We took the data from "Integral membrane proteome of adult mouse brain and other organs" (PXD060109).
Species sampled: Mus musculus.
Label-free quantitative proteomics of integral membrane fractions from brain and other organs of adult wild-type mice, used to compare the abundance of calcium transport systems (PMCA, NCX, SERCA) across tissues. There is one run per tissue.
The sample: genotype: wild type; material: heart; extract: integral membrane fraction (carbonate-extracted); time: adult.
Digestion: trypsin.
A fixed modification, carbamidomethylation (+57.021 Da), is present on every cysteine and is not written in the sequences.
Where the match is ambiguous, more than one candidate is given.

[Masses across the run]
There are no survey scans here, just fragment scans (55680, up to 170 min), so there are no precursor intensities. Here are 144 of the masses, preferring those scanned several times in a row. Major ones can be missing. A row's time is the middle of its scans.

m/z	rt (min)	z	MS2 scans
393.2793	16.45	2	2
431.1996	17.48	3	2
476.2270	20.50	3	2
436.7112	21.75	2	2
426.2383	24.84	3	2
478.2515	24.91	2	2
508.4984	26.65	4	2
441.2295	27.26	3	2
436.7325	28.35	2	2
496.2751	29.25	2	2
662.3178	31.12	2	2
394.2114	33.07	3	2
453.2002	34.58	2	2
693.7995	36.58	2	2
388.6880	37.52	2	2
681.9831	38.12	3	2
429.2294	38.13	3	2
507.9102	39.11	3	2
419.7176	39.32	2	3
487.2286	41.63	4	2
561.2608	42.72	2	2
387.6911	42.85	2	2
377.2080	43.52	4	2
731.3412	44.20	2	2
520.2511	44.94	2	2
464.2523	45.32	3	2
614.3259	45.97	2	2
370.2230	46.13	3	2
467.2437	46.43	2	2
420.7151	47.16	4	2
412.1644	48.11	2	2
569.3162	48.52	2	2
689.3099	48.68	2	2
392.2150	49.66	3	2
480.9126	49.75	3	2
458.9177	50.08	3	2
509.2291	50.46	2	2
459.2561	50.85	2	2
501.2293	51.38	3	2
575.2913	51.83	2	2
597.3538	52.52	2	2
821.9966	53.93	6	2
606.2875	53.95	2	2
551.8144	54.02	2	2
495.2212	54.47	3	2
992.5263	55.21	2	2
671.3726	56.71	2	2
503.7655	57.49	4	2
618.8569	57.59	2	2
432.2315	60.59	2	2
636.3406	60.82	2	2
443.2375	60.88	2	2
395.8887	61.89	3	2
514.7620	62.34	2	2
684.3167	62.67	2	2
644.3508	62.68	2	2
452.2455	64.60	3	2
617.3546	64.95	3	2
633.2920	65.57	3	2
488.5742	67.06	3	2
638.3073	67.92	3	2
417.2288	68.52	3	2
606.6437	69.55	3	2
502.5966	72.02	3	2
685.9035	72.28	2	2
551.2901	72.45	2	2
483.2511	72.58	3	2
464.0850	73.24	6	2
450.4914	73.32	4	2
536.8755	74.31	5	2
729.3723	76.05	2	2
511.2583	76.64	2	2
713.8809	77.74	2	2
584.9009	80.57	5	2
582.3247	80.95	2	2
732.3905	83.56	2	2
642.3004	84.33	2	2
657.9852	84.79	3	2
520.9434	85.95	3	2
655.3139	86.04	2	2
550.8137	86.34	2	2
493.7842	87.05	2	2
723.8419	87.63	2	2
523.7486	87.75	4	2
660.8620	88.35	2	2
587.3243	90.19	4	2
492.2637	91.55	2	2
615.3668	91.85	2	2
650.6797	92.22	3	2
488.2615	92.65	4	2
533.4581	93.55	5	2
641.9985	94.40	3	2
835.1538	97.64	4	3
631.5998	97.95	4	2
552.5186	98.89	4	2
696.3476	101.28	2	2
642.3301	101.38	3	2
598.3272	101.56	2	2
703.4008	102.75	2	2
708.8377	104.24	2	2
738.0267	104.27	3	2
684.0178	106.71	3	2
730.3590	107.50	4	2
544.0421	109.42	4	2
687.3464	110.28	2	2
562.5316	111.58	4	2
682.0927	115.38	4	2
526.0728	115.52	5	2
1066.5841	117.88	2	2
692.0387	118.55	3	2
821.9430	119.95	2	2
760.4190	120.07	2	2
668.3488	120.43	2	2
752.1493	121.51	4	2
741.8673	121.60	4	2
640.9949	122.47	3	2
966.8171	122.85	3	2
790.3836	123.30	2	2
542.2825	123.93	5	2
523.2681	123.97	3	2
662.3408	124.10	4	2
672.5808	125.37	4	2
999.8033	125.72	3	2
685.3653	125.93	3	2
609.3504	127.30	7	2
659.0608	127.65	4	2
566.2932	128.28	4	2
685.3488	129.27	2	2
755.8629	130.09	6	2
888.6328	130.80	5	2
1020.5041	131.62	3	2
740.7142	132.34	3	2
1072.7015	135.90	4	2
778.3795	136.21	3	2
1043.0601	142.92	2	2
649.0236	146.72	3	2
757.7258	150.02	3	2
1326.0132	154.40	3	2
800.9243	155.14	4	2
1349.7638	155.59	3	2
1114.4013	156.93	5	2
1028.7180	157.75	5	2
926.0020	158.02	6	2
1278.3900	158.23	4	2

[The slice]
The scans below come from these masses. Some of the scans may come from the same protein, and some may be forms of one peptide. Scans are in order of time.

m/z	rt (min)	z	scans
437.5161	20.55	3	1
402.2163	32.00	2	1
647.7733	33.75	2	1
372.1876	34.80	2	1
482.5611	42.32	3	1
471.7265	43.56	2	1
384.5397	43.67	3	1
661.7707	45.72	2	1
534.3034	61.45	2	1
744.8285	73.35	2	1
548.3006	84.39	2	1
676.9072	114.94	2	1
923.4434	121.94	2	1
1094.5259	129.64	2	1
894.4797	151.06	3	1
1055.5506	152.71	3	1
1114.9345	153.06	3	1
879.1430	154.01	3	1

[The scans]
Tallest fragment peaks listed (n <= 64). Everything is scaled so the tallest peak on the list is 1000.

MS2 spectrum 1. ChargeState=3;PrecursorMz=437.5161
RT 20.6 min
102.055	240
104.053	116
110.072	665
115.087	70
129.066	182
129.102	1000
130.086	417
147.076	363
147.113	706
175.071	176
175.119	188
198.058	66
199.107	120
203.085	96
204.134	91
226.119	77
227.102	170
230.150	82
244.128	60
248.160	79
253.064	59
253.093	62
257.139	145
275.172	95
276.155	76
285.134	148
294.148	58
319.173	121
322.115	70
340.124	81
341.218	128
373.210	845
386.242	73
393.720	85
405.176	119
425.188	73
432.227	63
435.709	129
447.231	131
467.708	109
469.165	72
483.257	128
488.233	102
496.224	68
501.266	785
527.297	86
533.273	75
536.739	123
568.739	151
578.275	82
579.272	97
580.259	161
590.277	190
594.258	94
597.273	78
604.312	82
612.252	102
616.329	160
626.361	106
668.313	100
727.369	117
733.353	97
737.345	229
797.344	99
Best match: SSSDHEATAMM[Oxidation]K
Estimated probability: 90%
Close rivals: SSSDHEATAM[Oxidation]MK (5%)
The site of the modification is ambiguous.
Protein: Outer mitochondrial transmembrane helix translocase (Atad1, Q9D5T0)
Fragment assignments, taking the likeliest candidate:
mz,ion
102.06,immonium E
104.05,immonium M
110.07,immonium H
129.10,y1-H2O
130.09,y1-NH3
147.08,a2
147.11,y1
175.07,b2
226.12,internal-ATA-H2O
230.15,y2-CH4SO
244.13,internal-ATA
294.15,y2
322.12,b6^2
340.12,internal-SDH
425.19,y3
432.23,y4-CH4SO
435.71,y8-CH4SO^2
467.71,y8^2
469.17,internal-SDHE
496.22,y4
533.27,y5-CH4SO
536.74,y10-CH4SO^2
568.74,y10^2
580.26,y11-CH4SO^2
597.27,y5
604.31,y6-CH4SO
612.25,y11^2
668.31,y6
733.35,y7-CH4SO
797.34,y7
Apparently also in the isolation window: SGLKDPEK, 2+, precursor 437.24. Ions: y2 276.16, y3 373.21, b4 386.24, y4 488.23, b5 501.27, y5 616.33

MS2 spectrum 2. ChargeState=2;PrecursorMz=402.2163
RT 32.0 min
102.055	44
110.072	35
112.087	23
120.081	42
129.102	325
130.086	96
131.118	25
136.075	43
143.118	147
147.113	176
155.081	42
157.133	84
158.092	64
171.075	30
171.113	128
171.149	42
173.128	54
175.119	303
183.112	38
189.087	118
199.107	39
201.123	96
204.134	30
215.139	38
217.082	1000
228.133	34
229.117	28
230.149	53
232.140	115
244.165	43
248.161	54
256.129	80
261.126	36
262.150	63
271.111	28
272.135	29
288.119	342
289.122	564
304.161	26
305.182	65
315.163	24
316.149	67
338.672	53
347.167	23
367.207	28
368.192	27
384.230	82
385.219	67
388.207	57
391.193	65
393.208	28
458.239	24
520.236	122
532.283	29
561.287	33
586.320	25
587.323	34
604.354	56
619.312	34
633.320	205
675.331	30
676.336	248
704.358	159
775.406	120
Best match: VALEESR
Estimated probability: 99%
Protein: Melanoma inhibitory activity protein 2 (Mia2, Q91ZV0)
Fragment assignments:
mz,ion
102.06,immonium E
112.09,immonium R-NH3
143.12,a2
158.09,y1-NH3
171.11,b2
175.12,y1
262.15,y2
391.19,y3
393.21,parent-H2O^2
520.24,y4
633.32,y5
704.36,y6
Apparently also in the isolation window: LSEVVGSGKDGR, 3+, precursor 401.88. Ions: b2 201.12, y2 232.14, y3 347.17, y5 532.28, y6 619.31, y7 676.34, y8 775.41

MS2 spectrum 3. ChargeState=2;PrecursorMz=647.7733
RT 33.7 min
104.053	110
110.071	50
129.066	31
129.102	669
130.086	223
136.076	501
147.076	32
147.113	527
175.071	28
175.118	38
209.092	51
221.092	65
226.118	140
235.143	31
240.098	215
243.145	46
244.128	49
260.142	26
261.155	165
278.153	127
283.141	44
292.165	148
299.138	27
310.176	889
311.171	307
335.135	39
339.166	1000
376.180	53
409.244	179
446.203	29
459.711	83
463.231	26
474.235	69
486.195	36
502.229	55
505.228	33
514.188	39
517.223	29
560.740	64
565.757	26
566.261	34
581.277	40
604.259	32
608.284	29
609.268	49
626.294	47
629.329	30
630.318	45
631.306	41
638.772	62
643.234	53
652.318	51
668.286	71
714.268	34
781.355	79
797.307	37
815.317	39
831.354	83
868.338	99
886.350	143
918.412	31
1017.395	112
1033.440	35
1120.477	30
Relative to scan 1, the neutral mass is about 15.99 Da lighter. Recurring here: scan 1's b2 and y1. Shifted by that mass, divided by the ion's charge: that scan's y2 to 278.15, y5 to 581.28, y6 to 652.32, y7 to 781.36, y8^2 to 459.71.
Best match: SSSDHEATAMMK
Estimated probability: 99%
Protein: Outer mitochondrial transmembrane helix translocase (Atad1, Q9D5T0)
Fragment assignments:
mz,ion
104.05,immonium M
110.07,immonium H
129.10,y1-H2O
130.09,y1-NH3
147.08,a2
147.11,y1
175.07,b2
226.12,internal-ATA-H2O
244.13,internal-ATA
260.14,y2-H2O
278.15,y2
459.71,y8^2
486.20,a5
514.19,b5
517.22,y9^2
560.74,y10^2
581.28,y5
604.26,y11^2
638.77,parent-H2O^2
643.23,b6
652.32,y6
714.27,b7
781.36,y7
797.31,b8-H2O
815.32,b8
868.34,b9-H2O
886.35,b9
918.41,y8
1017.40,b10
1033.44,y9
1120.48,y10
Apparently also in the isolation window: YGNKYYEDNK, 2+, precursor 647.29. Ions: b2 221.09, y2 261.16, b3 335.14, y3 376.18, b4 463.23, y4 505.23, b5 626.29, y5 668.29, y6 831.35

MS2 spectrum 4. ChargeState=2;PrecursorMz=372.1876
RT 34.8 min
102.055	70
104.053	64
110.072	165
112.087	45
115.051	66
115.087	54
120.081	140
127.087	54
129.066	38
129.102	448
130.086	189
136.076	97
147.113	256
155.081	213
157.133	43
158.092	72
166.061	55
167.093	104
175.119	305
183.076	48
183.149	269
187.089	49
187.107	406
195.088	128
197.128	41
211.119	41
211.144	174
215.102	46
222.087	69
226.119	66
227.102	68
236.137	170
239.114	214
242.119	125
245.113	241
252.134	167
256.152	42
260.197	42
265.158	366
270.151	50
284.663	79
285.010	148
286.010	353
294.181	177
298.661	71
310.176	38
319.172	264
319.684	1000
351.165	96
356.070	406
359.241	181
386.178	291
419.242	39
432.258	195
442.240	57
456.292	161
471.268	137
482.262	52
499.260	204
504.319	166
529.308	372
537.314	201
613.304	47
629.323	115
Best match: GGS[Formyl]RLPE
Estimated probability: 35%
Protein: Translocator protein (Tspo, P50637), if the peptide is right
Fragment assignments:
mz,ion
102.06,immonium E
112.09,immonium R-NH3
115.05,b2
227.10,y2-H2O
245.11,y2
298.66,b6^2
386.18,b4
471.27,a5
499.26,b5
629.32,y5

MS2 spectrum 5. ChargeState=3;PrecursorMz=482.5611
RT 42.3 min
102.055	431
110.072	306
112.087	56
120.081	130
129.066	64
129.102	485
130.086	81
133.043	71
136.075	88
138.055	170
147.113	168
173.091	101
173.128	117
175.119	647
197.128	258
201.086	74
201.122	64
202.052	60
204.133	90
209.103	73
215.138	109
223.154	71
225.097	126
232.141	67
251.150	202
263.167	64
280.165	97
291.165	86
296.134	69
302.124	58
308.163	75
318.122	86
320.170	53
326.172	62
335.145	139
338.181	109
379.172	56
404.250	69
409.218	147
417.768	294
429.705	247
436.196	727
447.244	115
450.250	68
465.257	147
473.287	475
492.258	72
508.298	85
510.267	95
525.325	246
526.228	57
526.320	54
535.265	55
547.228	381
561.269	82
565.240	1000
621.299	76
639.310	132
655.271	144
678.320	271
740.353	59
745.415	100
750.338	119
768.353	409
Best match: ISHATEELETCR
Estimated probability: 99%
Protein: Melanoma inhibitory activity protein 2 (Mia2, Q91ZV0)
Fragment assignments:
mz,ion
102.06,immonium E
110.07,immonium H
112.09,immonium R-NH3
133.04,immonium C(cam)
173.09,internal-AT
173.13,a2
175.12,y1
201.12,b2
209.10,internal-HA
225.10,internal-SH
296.13,internal-SHA
318.12,y2-NH3
320.17,b3-H2O
335.15,y2
338.18,b3
409.22,b4
436.20,y3
492.26,b5-H2O
510.27,b5
547.23,y4-H2O
565.24,y4
621.30,b6-H2O
639.31,b6
678.32,y5
740.35,a7
750.34,b7-H2O
768.35,b7

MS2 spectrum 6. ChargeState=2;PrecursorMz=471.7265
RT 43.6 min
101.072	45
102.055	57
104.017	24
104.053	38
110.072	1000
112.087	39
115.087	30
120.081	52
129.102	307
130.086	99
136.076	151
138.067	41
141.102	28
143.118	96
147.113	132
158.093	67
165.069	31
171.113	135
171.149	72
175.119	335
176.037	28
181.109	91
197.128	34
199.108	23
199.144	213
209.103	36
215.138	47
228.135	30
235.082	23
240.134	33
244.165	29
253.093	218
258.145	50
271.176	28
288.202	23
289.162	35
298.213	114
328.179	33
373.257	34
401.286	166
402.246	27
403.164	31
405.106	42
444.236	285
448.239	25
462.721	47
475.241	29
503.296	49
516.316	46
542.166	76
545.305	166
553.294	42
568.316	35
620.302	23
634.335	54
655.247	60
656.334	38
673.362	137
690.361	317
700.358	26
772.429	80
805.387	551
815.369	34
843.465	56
Best match: no peptide assigned

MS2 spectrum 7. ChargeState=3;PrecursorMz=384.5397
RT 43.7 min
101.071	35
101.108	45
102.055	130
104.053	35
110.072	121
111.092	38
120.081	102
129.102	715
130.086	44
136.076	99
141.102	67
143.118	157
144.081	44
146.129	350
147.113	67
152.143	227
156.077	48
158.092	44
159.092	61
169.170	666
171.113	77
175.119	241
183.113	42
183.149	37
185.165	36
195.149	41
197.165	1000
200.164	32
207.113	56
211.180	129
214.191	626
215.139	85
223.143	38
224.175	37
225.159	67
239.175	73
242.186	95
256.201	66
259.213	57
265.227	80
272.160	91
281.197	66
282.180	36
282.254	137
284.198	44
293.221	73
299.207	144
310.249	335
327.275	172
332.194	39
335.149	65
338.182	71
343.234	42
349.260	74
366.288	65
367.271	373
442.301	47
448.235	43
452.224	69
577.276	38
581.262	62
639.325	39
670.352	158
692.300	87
Best match: KLTVEENYR
Estimated probability: 99%
Protein: Melanoma inhibitory activity protein 2 (Mia2, Q91ZV0)
Fragment assignments:
mz,ion
101.11,a1
102.06,immonium E
136.08,immonium Y
158.09,y1-NH3
175.12,y1
214.19,a2
224.18,b2-H2O
225.16,b2-NH3
242.19,b2
338.18,y2
343.23,b3
442.30,b4
452.22,y3
581.26,y4
692.30,y5-H2O

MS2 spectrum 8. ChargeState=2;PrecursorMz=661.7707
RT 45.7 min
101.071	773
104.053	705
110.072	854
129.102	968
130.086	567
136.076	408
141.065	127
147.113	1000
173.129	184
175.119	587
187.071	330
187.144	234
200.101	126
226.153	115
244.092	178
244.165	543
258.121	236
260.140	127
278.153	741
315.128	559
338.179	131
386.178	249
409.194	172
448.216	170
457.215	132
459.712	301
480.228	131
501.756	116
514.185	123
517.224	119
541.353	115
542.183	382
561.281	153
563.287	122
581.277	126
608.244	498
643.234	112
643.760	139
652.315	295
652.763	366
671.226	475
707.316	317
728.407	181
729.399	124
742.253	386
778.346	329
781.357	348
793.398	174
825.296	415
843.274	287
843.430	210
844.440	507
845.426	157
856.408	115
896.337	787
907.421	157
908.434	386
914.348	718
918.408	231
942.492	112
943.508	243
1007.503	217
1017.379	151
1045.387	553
Relative to scan 3, this peptide measures about 27.99 Da heavier. Recurring here: that scan's y1, y2, y5, y6, y7, y8, y8^2 and y9^2. Moved by the same mass: scan 3's b5 to 542.18, b6 to 671.23, b9 to 914.35, b10 to 1045.39.
Best match: [Formyl]-SSSDHEATAMMK
Estimated probability: 70%
Close rivals: SS[Formyl]SDHEATAMMK (5%); SSS[Formyl]DHEATAMMK (5%); S[Formyl]SSDHEATAMMK (5%)
The site of the modification is ambiguous.
Protein: Outer mitochondrial transmembrane helix translocase (Atad1, Q9D5T0)
Fragment assignments, taking the likeliest candidate:
mz,ion
104.05,immonium M
110.07,immonium H
129.10,y1-H2O
130.09,y1-NH3
147.11,y1
260.14,y2-H2O
278.15,y2
409.19,y3
459.71,y8^2
480.23,y4
514.19,a5
517.22,y9^2
542.18,b5
581.28,y5
643.23,a6
652.32,y6
652.76,parent-H2O^2
671.23,b6
781.36,y7
825.30,b8-H2O
896.34,b9-H2O
914.35,b9
918.41,y8
1045.39,b10

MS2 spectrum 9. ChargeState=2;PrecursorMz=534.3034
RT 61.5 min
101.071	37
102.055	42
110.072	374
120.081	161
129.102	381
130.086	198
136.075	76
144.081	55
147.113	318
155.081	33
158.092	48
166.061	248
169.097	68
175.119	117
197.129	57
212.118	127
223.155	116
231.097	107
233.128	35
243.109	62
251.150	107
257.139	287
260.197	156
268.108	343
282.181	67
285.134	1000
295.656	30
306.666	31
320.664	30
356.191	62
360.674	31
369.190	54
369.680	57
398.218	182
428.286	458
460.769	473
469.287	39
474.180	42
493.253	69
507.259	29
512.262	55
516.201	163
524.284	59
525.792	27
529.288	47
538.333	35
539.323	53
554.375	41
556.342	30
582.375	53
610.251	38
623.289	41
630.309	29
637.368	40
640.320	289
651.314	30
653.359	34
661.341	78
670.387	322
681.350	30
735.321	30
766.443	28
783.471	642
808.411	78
Best match: FHINQPALK
Estimated probability: 99%
Protein: Outer mitochondrial transmembrane helix translocase (Atad1, Q9D5T0)
Fragment assignments:
mz,ion
101.07,immonium Q
110.07,immonium H
120.08,immonium F
129.10,y1-H2O
130.09,y1-NH3
147.11,y1
169.10,internal-PA
223.16,internal-HI-CO
243.11,internal-NQ
251.15,internal-HI
257.14,a2
260.20,y2
282.18,internal-PAL
285.13,b2
320.66,b5^2
356.19,internal-INQ
360.67,b6-NH3^2
369.19,b6^2
398.22,b3
428.29,y4
460.77,y8^2
493.25,internal-HINQ
512.26,b4
525.79,parent-NH3^2
539.32,y5-NH3
556.34,y5
623.29,b5-NH3
640.32,b5
653.36,y6-NH3
670.39,y6
766.44,y7-NH3
783.47,y7
808.41,b7

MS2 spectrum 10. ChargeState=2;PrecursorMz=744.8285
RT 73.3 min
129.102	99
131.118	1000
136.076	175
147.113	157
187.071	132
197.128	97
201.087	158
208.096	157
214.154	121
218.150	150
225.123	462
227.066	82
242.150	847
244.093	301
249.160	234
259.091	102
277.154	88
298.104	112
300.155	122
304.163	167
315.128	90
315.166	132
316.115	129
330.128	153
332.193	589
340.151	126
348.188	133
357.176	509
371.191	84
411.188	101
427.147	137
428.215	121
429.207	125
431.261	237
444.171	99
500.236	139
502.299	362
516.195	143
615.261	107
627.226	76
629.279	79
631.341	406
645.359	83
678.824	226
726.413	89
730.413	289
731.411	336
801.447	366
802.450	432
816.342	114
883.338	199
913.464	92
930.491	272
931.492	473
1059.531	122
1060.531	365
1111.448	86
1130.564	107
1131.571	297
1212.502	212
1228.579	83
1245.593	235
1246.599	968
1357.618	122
Best match: not identified

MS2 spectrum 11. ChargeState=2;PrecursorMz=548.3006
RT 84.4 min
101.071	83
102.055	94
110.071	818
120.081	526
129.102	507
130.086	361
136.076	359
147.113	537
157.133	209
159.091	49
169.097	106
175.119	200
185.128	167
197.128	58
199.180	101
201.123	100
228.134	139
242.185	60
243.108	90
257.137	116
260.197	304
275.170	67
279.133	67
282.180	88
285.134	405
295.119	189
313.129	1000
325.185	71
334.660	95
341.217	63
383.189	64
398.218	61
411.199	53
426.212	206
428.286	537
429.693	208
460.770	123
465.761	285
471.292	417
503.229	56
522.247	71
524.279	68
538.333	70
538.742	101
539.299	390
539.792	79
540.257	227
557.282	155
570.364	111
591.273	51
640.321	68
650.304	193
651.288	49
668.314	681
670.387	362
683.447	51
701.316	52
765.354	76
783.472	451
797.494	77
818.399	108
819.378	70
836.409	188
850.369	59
Compared with scan 9, this peptide measures about 27.99 Da heavier. Shared peaks include scan 9's y1, y2, y4, y6, y7 and y8^2. Shifted by that mass, divided by the ion's charge: that scan's b2 to 313.13, b3 to 426.21, b4 to 540.26, b5 to 668.31, b5^2 to 334.66.
Best match: [Formyl]-FHINQPALK
Estimated probability: 85%
Protein: Outer mitochondrial transmembrane helix translocase (Atad1, Q9D5T0)
Fragment assignments:
mz,ion
101.07,immonium Q
110.07,immonium H
120.08,immonium F
129.10,y1-H2O
130.09,y1-NH3
147.11,y1
157.13,internal-AL-CO
169.10,internal-PA
185.13,internal-AL
228.13,internal-IN
242.19,y2-H2O
243.11,internal-NQ
260.20,y2
282.18,internal-PAL
285.13,a2
295.12,b2-H2O
313.13,b2
334.66,b5^2
383.19,b6^2
398.22,a3
411.20,internal-NQPA
426.21,b3
428.29,y4
460.77,y8^2
522.25,b4-H2O
539.30,parent-H2O^2
539.79,parent-NH3^2
540.26,b4
640.32,a5
650.30,b5-H2O
651.29,b5-NH3
668.31,b5
670.39,y6
783.47,y7
818.40,b7-H2O
819.38,b7-NH3
836.41,b7

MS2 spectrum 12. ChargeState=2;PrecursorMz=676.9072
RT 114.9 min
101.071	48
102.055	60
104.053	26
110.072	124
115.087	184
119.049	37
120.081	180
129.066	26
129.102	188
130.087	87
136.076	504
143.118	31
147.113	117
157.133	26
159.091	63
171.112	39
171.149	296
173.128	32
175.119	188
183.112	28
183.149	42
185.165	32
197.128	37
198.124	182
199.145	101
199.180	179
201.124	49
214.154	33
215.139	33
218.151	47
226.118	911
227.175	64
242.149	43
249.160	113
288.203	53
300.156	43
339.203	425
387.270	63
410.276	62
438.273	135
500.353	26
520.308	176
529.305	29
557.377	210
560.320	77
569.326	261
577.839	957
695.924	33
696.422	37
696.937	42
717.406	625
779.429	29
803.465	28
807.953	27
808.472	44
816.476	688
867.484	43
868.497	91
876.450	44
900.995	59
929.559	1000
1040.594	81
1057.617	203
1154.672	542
Best match: VVPQLVCGLVLR
Estimated probability: 99%
Protein: Pulmonary surfactant-associated protein B (Sftpb, P50405)
Fragment assignments:
mz,ion
101.07,immonium Q
143.12,internal-GL-CO
171.11,internal-GL
171.15,a2
175.12,y1
197.13,internal-VP
198.12,internal-PQ-CO
199.15,b2
214.15,internal-QL-CO
226.12,internal-PQ
242.15,internal-QL
288.20,y2
339.20,internal-PQL
387.27,y3
438.27,internal-VPQL
500.35,y4
520.31,b5-NH3
557.38,y5
569.33,y10-NH3^2
577.84,y10^2
717.41,y6
816.48,y7
929.56,y8
1040.59,y9-NH3
1057.62,y9
1154.67,y10

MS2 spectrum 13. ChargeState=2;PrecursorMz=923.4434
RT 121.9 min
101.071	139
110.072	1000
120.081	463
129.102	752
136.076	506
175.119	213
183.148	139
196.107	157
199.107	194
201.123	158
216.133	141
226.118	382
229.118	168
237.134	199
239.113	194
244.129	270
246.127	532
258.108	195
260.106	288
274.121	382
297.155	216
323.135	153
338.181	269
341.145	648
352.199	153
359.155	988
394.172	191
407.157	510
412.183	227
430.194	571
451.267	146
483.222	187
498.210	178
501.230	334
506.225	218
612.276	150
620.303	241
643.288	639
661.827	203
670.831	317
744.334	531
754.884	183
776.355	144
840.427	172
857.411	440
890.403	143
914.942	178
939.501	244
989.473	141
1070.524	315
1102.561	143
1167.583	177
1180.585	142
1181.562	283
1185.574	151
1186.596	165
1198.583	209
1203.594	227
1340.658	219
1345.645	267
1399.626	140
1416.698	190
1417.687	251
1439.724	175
Best match: S[Formyl]KDAAFQNVLTHVCLD
Estimated probability: 50%
Close rivals: [Formyl]-SKDAAFQNVLTHVCLD (35%)
The site of the modification is ambiguous.
Protein: Outer mitochondrial transmembrane helix translocase (Atad1, Q9D5T0)
Fragment assignments, taking the likeliest candidate:
mz,ion
101.07,immonium Q
110.07,immonium H
120.08,immonium F
216.13,a2
226.12,b2-H2O
229.12,y2-H2O
237.13,internal-HV
239.11,internal-TH
244.13,b2
246.13,internal-CL-CO
258.11,internal-DAA
260.11,internal-VC
274.12,internal-CL
338.18,internal-THV
341.15,b3-H2O
352.20,internal-LTH
359.16,b3
407.16,y3
412.18,b4-H2O
430.19,b4
451.27,internal-VLTH
483.22,b5-H2O
498.21,internal-THVC
501.23,b5
506.23,y4
643.29,y5
661.83,b12-H2O^2
670.83,b12^2
744.33,y6
776.36,b7
857.41,y7
890.40,b8
914.94,parent-NH3^2
989.47,b9
1070.52,y9
1102.56,b10
1180.59,y10-H2O
1181.56,y10-NH3
1185.57,b11-H2O
1198.58,y10
1203.59,b11
1340.66,b12
1345.65,y11
1416.70,y12
1439.72,b13

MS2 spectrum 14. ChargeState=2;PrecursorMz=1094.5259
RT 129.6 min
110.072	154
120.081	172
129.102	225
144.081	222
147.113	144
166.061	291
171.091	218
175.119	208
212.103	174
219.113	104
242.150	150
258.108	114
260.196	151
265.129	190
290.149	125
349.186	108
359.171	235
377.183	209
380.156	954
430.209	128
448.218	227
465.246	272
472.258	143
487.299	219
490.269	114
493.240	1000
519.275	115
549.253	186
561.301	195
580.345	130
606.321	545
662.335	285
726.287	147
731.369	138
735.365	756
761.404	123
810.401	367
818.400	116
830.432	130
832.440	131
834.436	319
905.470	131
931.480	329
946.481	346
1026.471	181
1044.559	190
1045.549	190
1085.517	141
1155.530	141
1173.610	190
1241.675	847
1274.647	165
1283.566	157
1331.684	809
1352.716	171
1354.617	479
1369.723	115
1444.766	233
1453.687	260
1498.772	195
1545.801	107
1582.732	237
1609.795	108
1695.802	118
Best match: [Formyl]-HVDLLEVAQETDGFSGSDLK
Estimated probability: 90%
Protein: Outer mitochondrial transmembrane helix translocase (Atad1, Q9D5T0)
Fragment assignments:
mz,ion
110.07,immonium H
120.08,immonium F
129.10,y1-H2O
147.11,y1
166.06,b1
258.11,internal-QE
260.20,y2
265.13,b2
380.16,b3
465.25,a4
493.24,b4
519.28,y5
606.32,b5
735.37,b6
810.40,y8
834.44,b7
905.47,b8
1026.47,y10
1085.52,parent-H2O^2
1283.57,y12
1354.62,y13
1453.69,y14
1582.73,b14
1695.80,y16

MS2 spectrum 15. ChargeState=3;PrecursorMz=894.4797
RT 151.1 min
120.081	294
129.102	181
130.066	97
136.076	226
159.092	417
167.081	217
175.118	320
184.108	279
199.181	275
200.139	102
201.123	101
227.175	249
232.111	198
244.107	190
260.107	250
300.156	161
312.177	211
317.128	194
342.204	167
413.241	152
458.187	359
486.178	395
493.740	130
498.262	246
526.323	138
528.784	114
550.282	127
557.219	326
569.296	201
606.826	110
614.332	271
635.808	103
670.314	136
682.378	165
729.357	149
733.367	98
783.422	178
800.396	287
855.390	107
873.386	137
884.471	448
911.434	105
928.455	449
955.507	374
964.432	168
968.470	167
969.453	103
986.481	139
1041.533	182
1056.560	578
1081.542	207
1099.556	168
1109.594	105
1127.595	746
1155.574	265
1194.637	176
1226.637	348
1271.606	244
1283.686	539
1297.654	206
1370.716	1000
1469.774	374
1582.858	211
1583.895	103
Best match: QMGWALADLLLVSGVATATTLAWHR
Estimated probability: 99%
Protein: Translocator protein (Tspo, P50637)
Fragment assignments:
mz,ion
159.09,immonium W
175.12,y1
199.18,internal-LL-CO
227.18,internal-LL
232.11,a2
244.11,internal-GW
260.11,b2
300.16,internal-LAD
312.18,y2
317.13,b3
342.20,internal-DLL
413.24,internal-LADL
486.18,b4-NH3
498.26,y3
528.78,y9^2
557.22,b5-NH3
569.30,y4
670.31,b6-NH3
682.38,y5
783.42,y6
855.39,b8-H2O
873.39,b8
884.47,y7
955.51,y8
968.47,b9-H2O
969.45,b9-NH3
986.48,b9
1056.56,y9
1081.54,b10-H2O
1099.56,b10
1109.59,y10-H2O
1127.60,y10
1194.64,b11-H2O
1283.69,y12
1370.72,y13
1469.77,y14
1582.86,y15

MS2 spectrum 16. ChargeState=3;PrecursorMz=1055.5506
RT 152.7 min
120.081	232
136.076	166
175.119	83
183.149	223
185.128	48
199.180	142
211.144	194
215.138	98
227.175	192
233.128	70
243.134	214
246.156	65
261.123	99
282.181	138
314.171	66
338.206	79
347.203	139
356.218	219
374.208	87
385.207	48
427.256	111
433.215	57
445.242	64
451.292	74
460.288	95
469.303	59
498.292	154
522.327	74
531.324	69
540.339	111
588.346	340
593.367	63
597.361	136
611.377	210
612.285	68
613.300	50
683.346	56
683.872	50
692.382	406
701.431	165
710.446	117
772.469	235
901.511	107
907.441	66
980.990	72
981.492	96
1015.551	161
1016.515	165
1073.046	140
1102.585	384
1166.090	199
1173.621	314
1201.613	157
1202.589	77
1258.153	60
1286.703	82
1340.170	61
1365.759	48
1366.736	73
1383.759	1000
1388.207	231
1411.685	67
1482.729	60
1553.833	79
Best match: LLYPYLAWLAFATVLNYYVWRDNSGR
Estimated probability: 90%
Protein: Translocator protein (Tspo, P50637)
Fragment assignments:
mz,ion
120.08,immonium F
136.08,immonium Y
175.12,y1
199.18,a2
227.18,b2
374.21,internal-LYP
433.22,y4
445.24,internal-PYLA
612.29,internal-YYVW
907.44,y15^2
980.99,y16^2
981.49,y16^2 M+1
1016.52,y17^2
1073.05,y18^2
1166.09,y19^2
1201.61,y20^2
1258.15,y21^2
1366.74,b22^2
1388.21,y23^2

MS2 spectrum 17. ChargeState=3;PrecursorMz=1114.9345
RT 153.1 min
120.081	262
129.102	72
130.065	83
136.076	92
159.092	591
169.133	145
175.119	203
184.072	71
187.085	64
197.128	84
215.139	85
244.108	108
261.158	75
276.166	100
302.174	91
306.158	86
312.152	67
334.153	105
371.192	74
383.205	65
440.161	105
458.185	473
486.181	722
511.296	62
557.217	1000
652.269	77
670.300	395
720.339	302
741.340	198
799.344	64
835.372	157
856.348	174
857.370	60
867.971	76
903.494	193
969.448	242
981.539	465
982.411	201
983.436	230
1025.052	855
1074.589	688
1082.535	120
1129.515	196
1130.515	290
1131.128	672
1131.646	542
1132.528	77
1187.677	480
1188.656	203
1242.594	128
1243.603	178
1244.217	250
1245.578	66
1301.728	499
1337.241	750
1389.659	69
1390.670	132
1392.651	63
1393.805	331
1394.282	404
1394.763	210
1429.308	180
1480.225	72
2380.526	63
Best match: [Gln->pyro-Glu]-QMGWALADLLLVSGVATATTLAWHRVSPPAAR
Estimated probability: 90%
Protein: Translocator protein (Tspo, P50637)
Fragment assignments:
mz,ion
159.09,immonium W
175.12,y1
197.13,internal-TL-H2O
215.14,internal-TL
244.11,internal-GW
371.19,internal-ALAD
458.19,a4
486.18,b4
511.30,y5
557.22,b5
670.30,b6
741.34,b7
867.97,y16^2
903.49,y17^2
969.45,b9
981.54,y19^2
1025.05,y20^2
1074.59,y21^2
1082.54,b10
1131.13,y22^2
1187.68,y23^2
1244.22,y24^2
1301.73,y25^2
1337.24,y26^2
1429.31,y28^2

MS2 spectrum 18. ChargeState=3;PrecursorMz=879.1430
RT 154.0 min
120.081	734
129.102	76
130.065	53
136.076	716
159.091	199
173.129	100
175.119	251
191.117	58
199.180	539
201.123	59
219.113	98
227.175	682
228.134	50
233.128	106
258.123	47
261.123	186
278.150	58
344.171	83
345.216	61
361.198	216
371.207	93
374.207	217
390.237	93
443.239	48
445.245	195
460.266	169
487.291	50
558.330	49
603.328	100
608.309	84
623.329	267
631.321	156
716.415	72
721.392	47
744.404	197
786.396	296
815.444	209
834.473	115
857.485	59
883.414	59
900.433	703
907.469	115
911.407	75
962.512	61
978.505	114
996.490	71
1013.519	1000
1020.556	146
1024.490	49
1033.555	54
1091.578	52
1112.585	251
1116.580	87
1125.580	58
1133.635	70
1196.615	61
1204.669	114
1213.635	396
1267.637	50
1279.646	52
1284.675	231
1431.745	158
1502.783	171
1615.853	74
Best match: LLYPYLAWLAFATVLNYYVWR
Estimated probability: 99%
Protein: Translocator protein (Tspo, P50637)
Fragment assignments:
mz,ion
120.08,immonium F
136.08,immonium Y
159.09,immonium W
173.13,internal-TV-CO
175.12,y1
191.12,internal-AF-CO
199.18,a2
201.12,internal-TV
219.11,internal-AF
227.18,b2
228.13,internal-LN
233.13,internal-YP-CO
258.12,internal-AW
261.12,internal-YP
344.17,y2-NH3
361.20,y2
371.21,internal-LAW
374.21,internal-LYP
390.24,b3
443.24,y3-NH3
445.25,internal-PYLA
460.27,y3
487.29,b4
623.33,y4
631.32,internal-PYLAW
744.40,internal-PYLAWL
786.40,y5
834.47,b7
883.41,y6-NH3
900.43,y6
996.49,y7-NH3
1013.52,y7
1020.56,b8
1112.59,y8
1133.64,b9
1196.62,y9-NH3
1204.67,b10
1213.64,y9
1267.64,y10-NH3
1284.68,y10
1431.75,y11
1502.78,y12
1615.85,y13

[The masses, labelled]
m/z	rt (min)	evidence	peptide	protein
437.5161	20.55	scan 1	SSSDHEATAMM[Oxidation]K (site uncertain)	Atad1
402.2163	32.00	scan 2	VALEESR	Mia2
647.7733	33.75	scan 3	SSSDHEATAMMK	Atad1
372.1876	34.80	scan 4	GGS[Formyl]RLPE (only a guess)	Tspo, if the peptide is right
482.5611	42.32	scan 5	ISHATEELETCR	Mia2
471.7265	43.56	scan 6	unlabelled	-
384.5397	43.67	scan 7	KLTVEENYR	Mia2
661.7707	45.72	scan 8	[Formyl]-SSSDHEATAMMK (site uncertain)	Atad1
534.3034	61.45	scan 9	FHINQPALK	Atad1
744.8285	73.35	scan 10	unlabelled	-
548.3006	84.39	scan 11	[Formyl]-FHINQPALK	Atad1
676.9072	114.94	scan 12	VVPQLVCGLVLR	Sftpb
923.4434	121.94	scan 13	S[Formyl]KDAAFQNVLTHVCLD (site uncertain)	Atad1
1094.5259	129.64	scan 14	[Formyl]-HVDLLEVAQETDGFSGSDLK	Atad1
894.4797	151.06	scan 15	QMGWALADLLLVSGVATATTLAWHR	Tspo
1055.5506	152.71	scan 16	LLYPYLAWLAFATVLNYYVWRDNSGR	Tspo
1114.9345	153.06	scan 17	[Gln->pyro-Glu]-QMGWALADLLLVSGVATATTLAWHRVSPPAAR	Tspo
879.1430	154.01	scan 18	LLYPYLAWLAFATVLNYYVWR	Tspo

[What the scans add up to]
- Scans 1, 3, 8, 9, 11, 13 and 14: 4 peptides of Outer mitochondrial transmembrane helix translocase (Atad1, Q9D5T0). These scans cover residues 202-213, 255-263, 281-300 and 346-361 of its 361 residues.
- Scans 2, 5 and 7: 3 peptides of Melanoma inhibitory activity protein 2 (Mia2, Q91ZV0). These scans cover residues 841-847, 994-1002 and 1016-1027 of its 1396 residues.
- Scans 15, 16, 17 and 18: 4 peptides of Translocator protein (Tspo, P50637). These scans cover residues 104-161 of its 169 residues. Scan 4 may belong here too.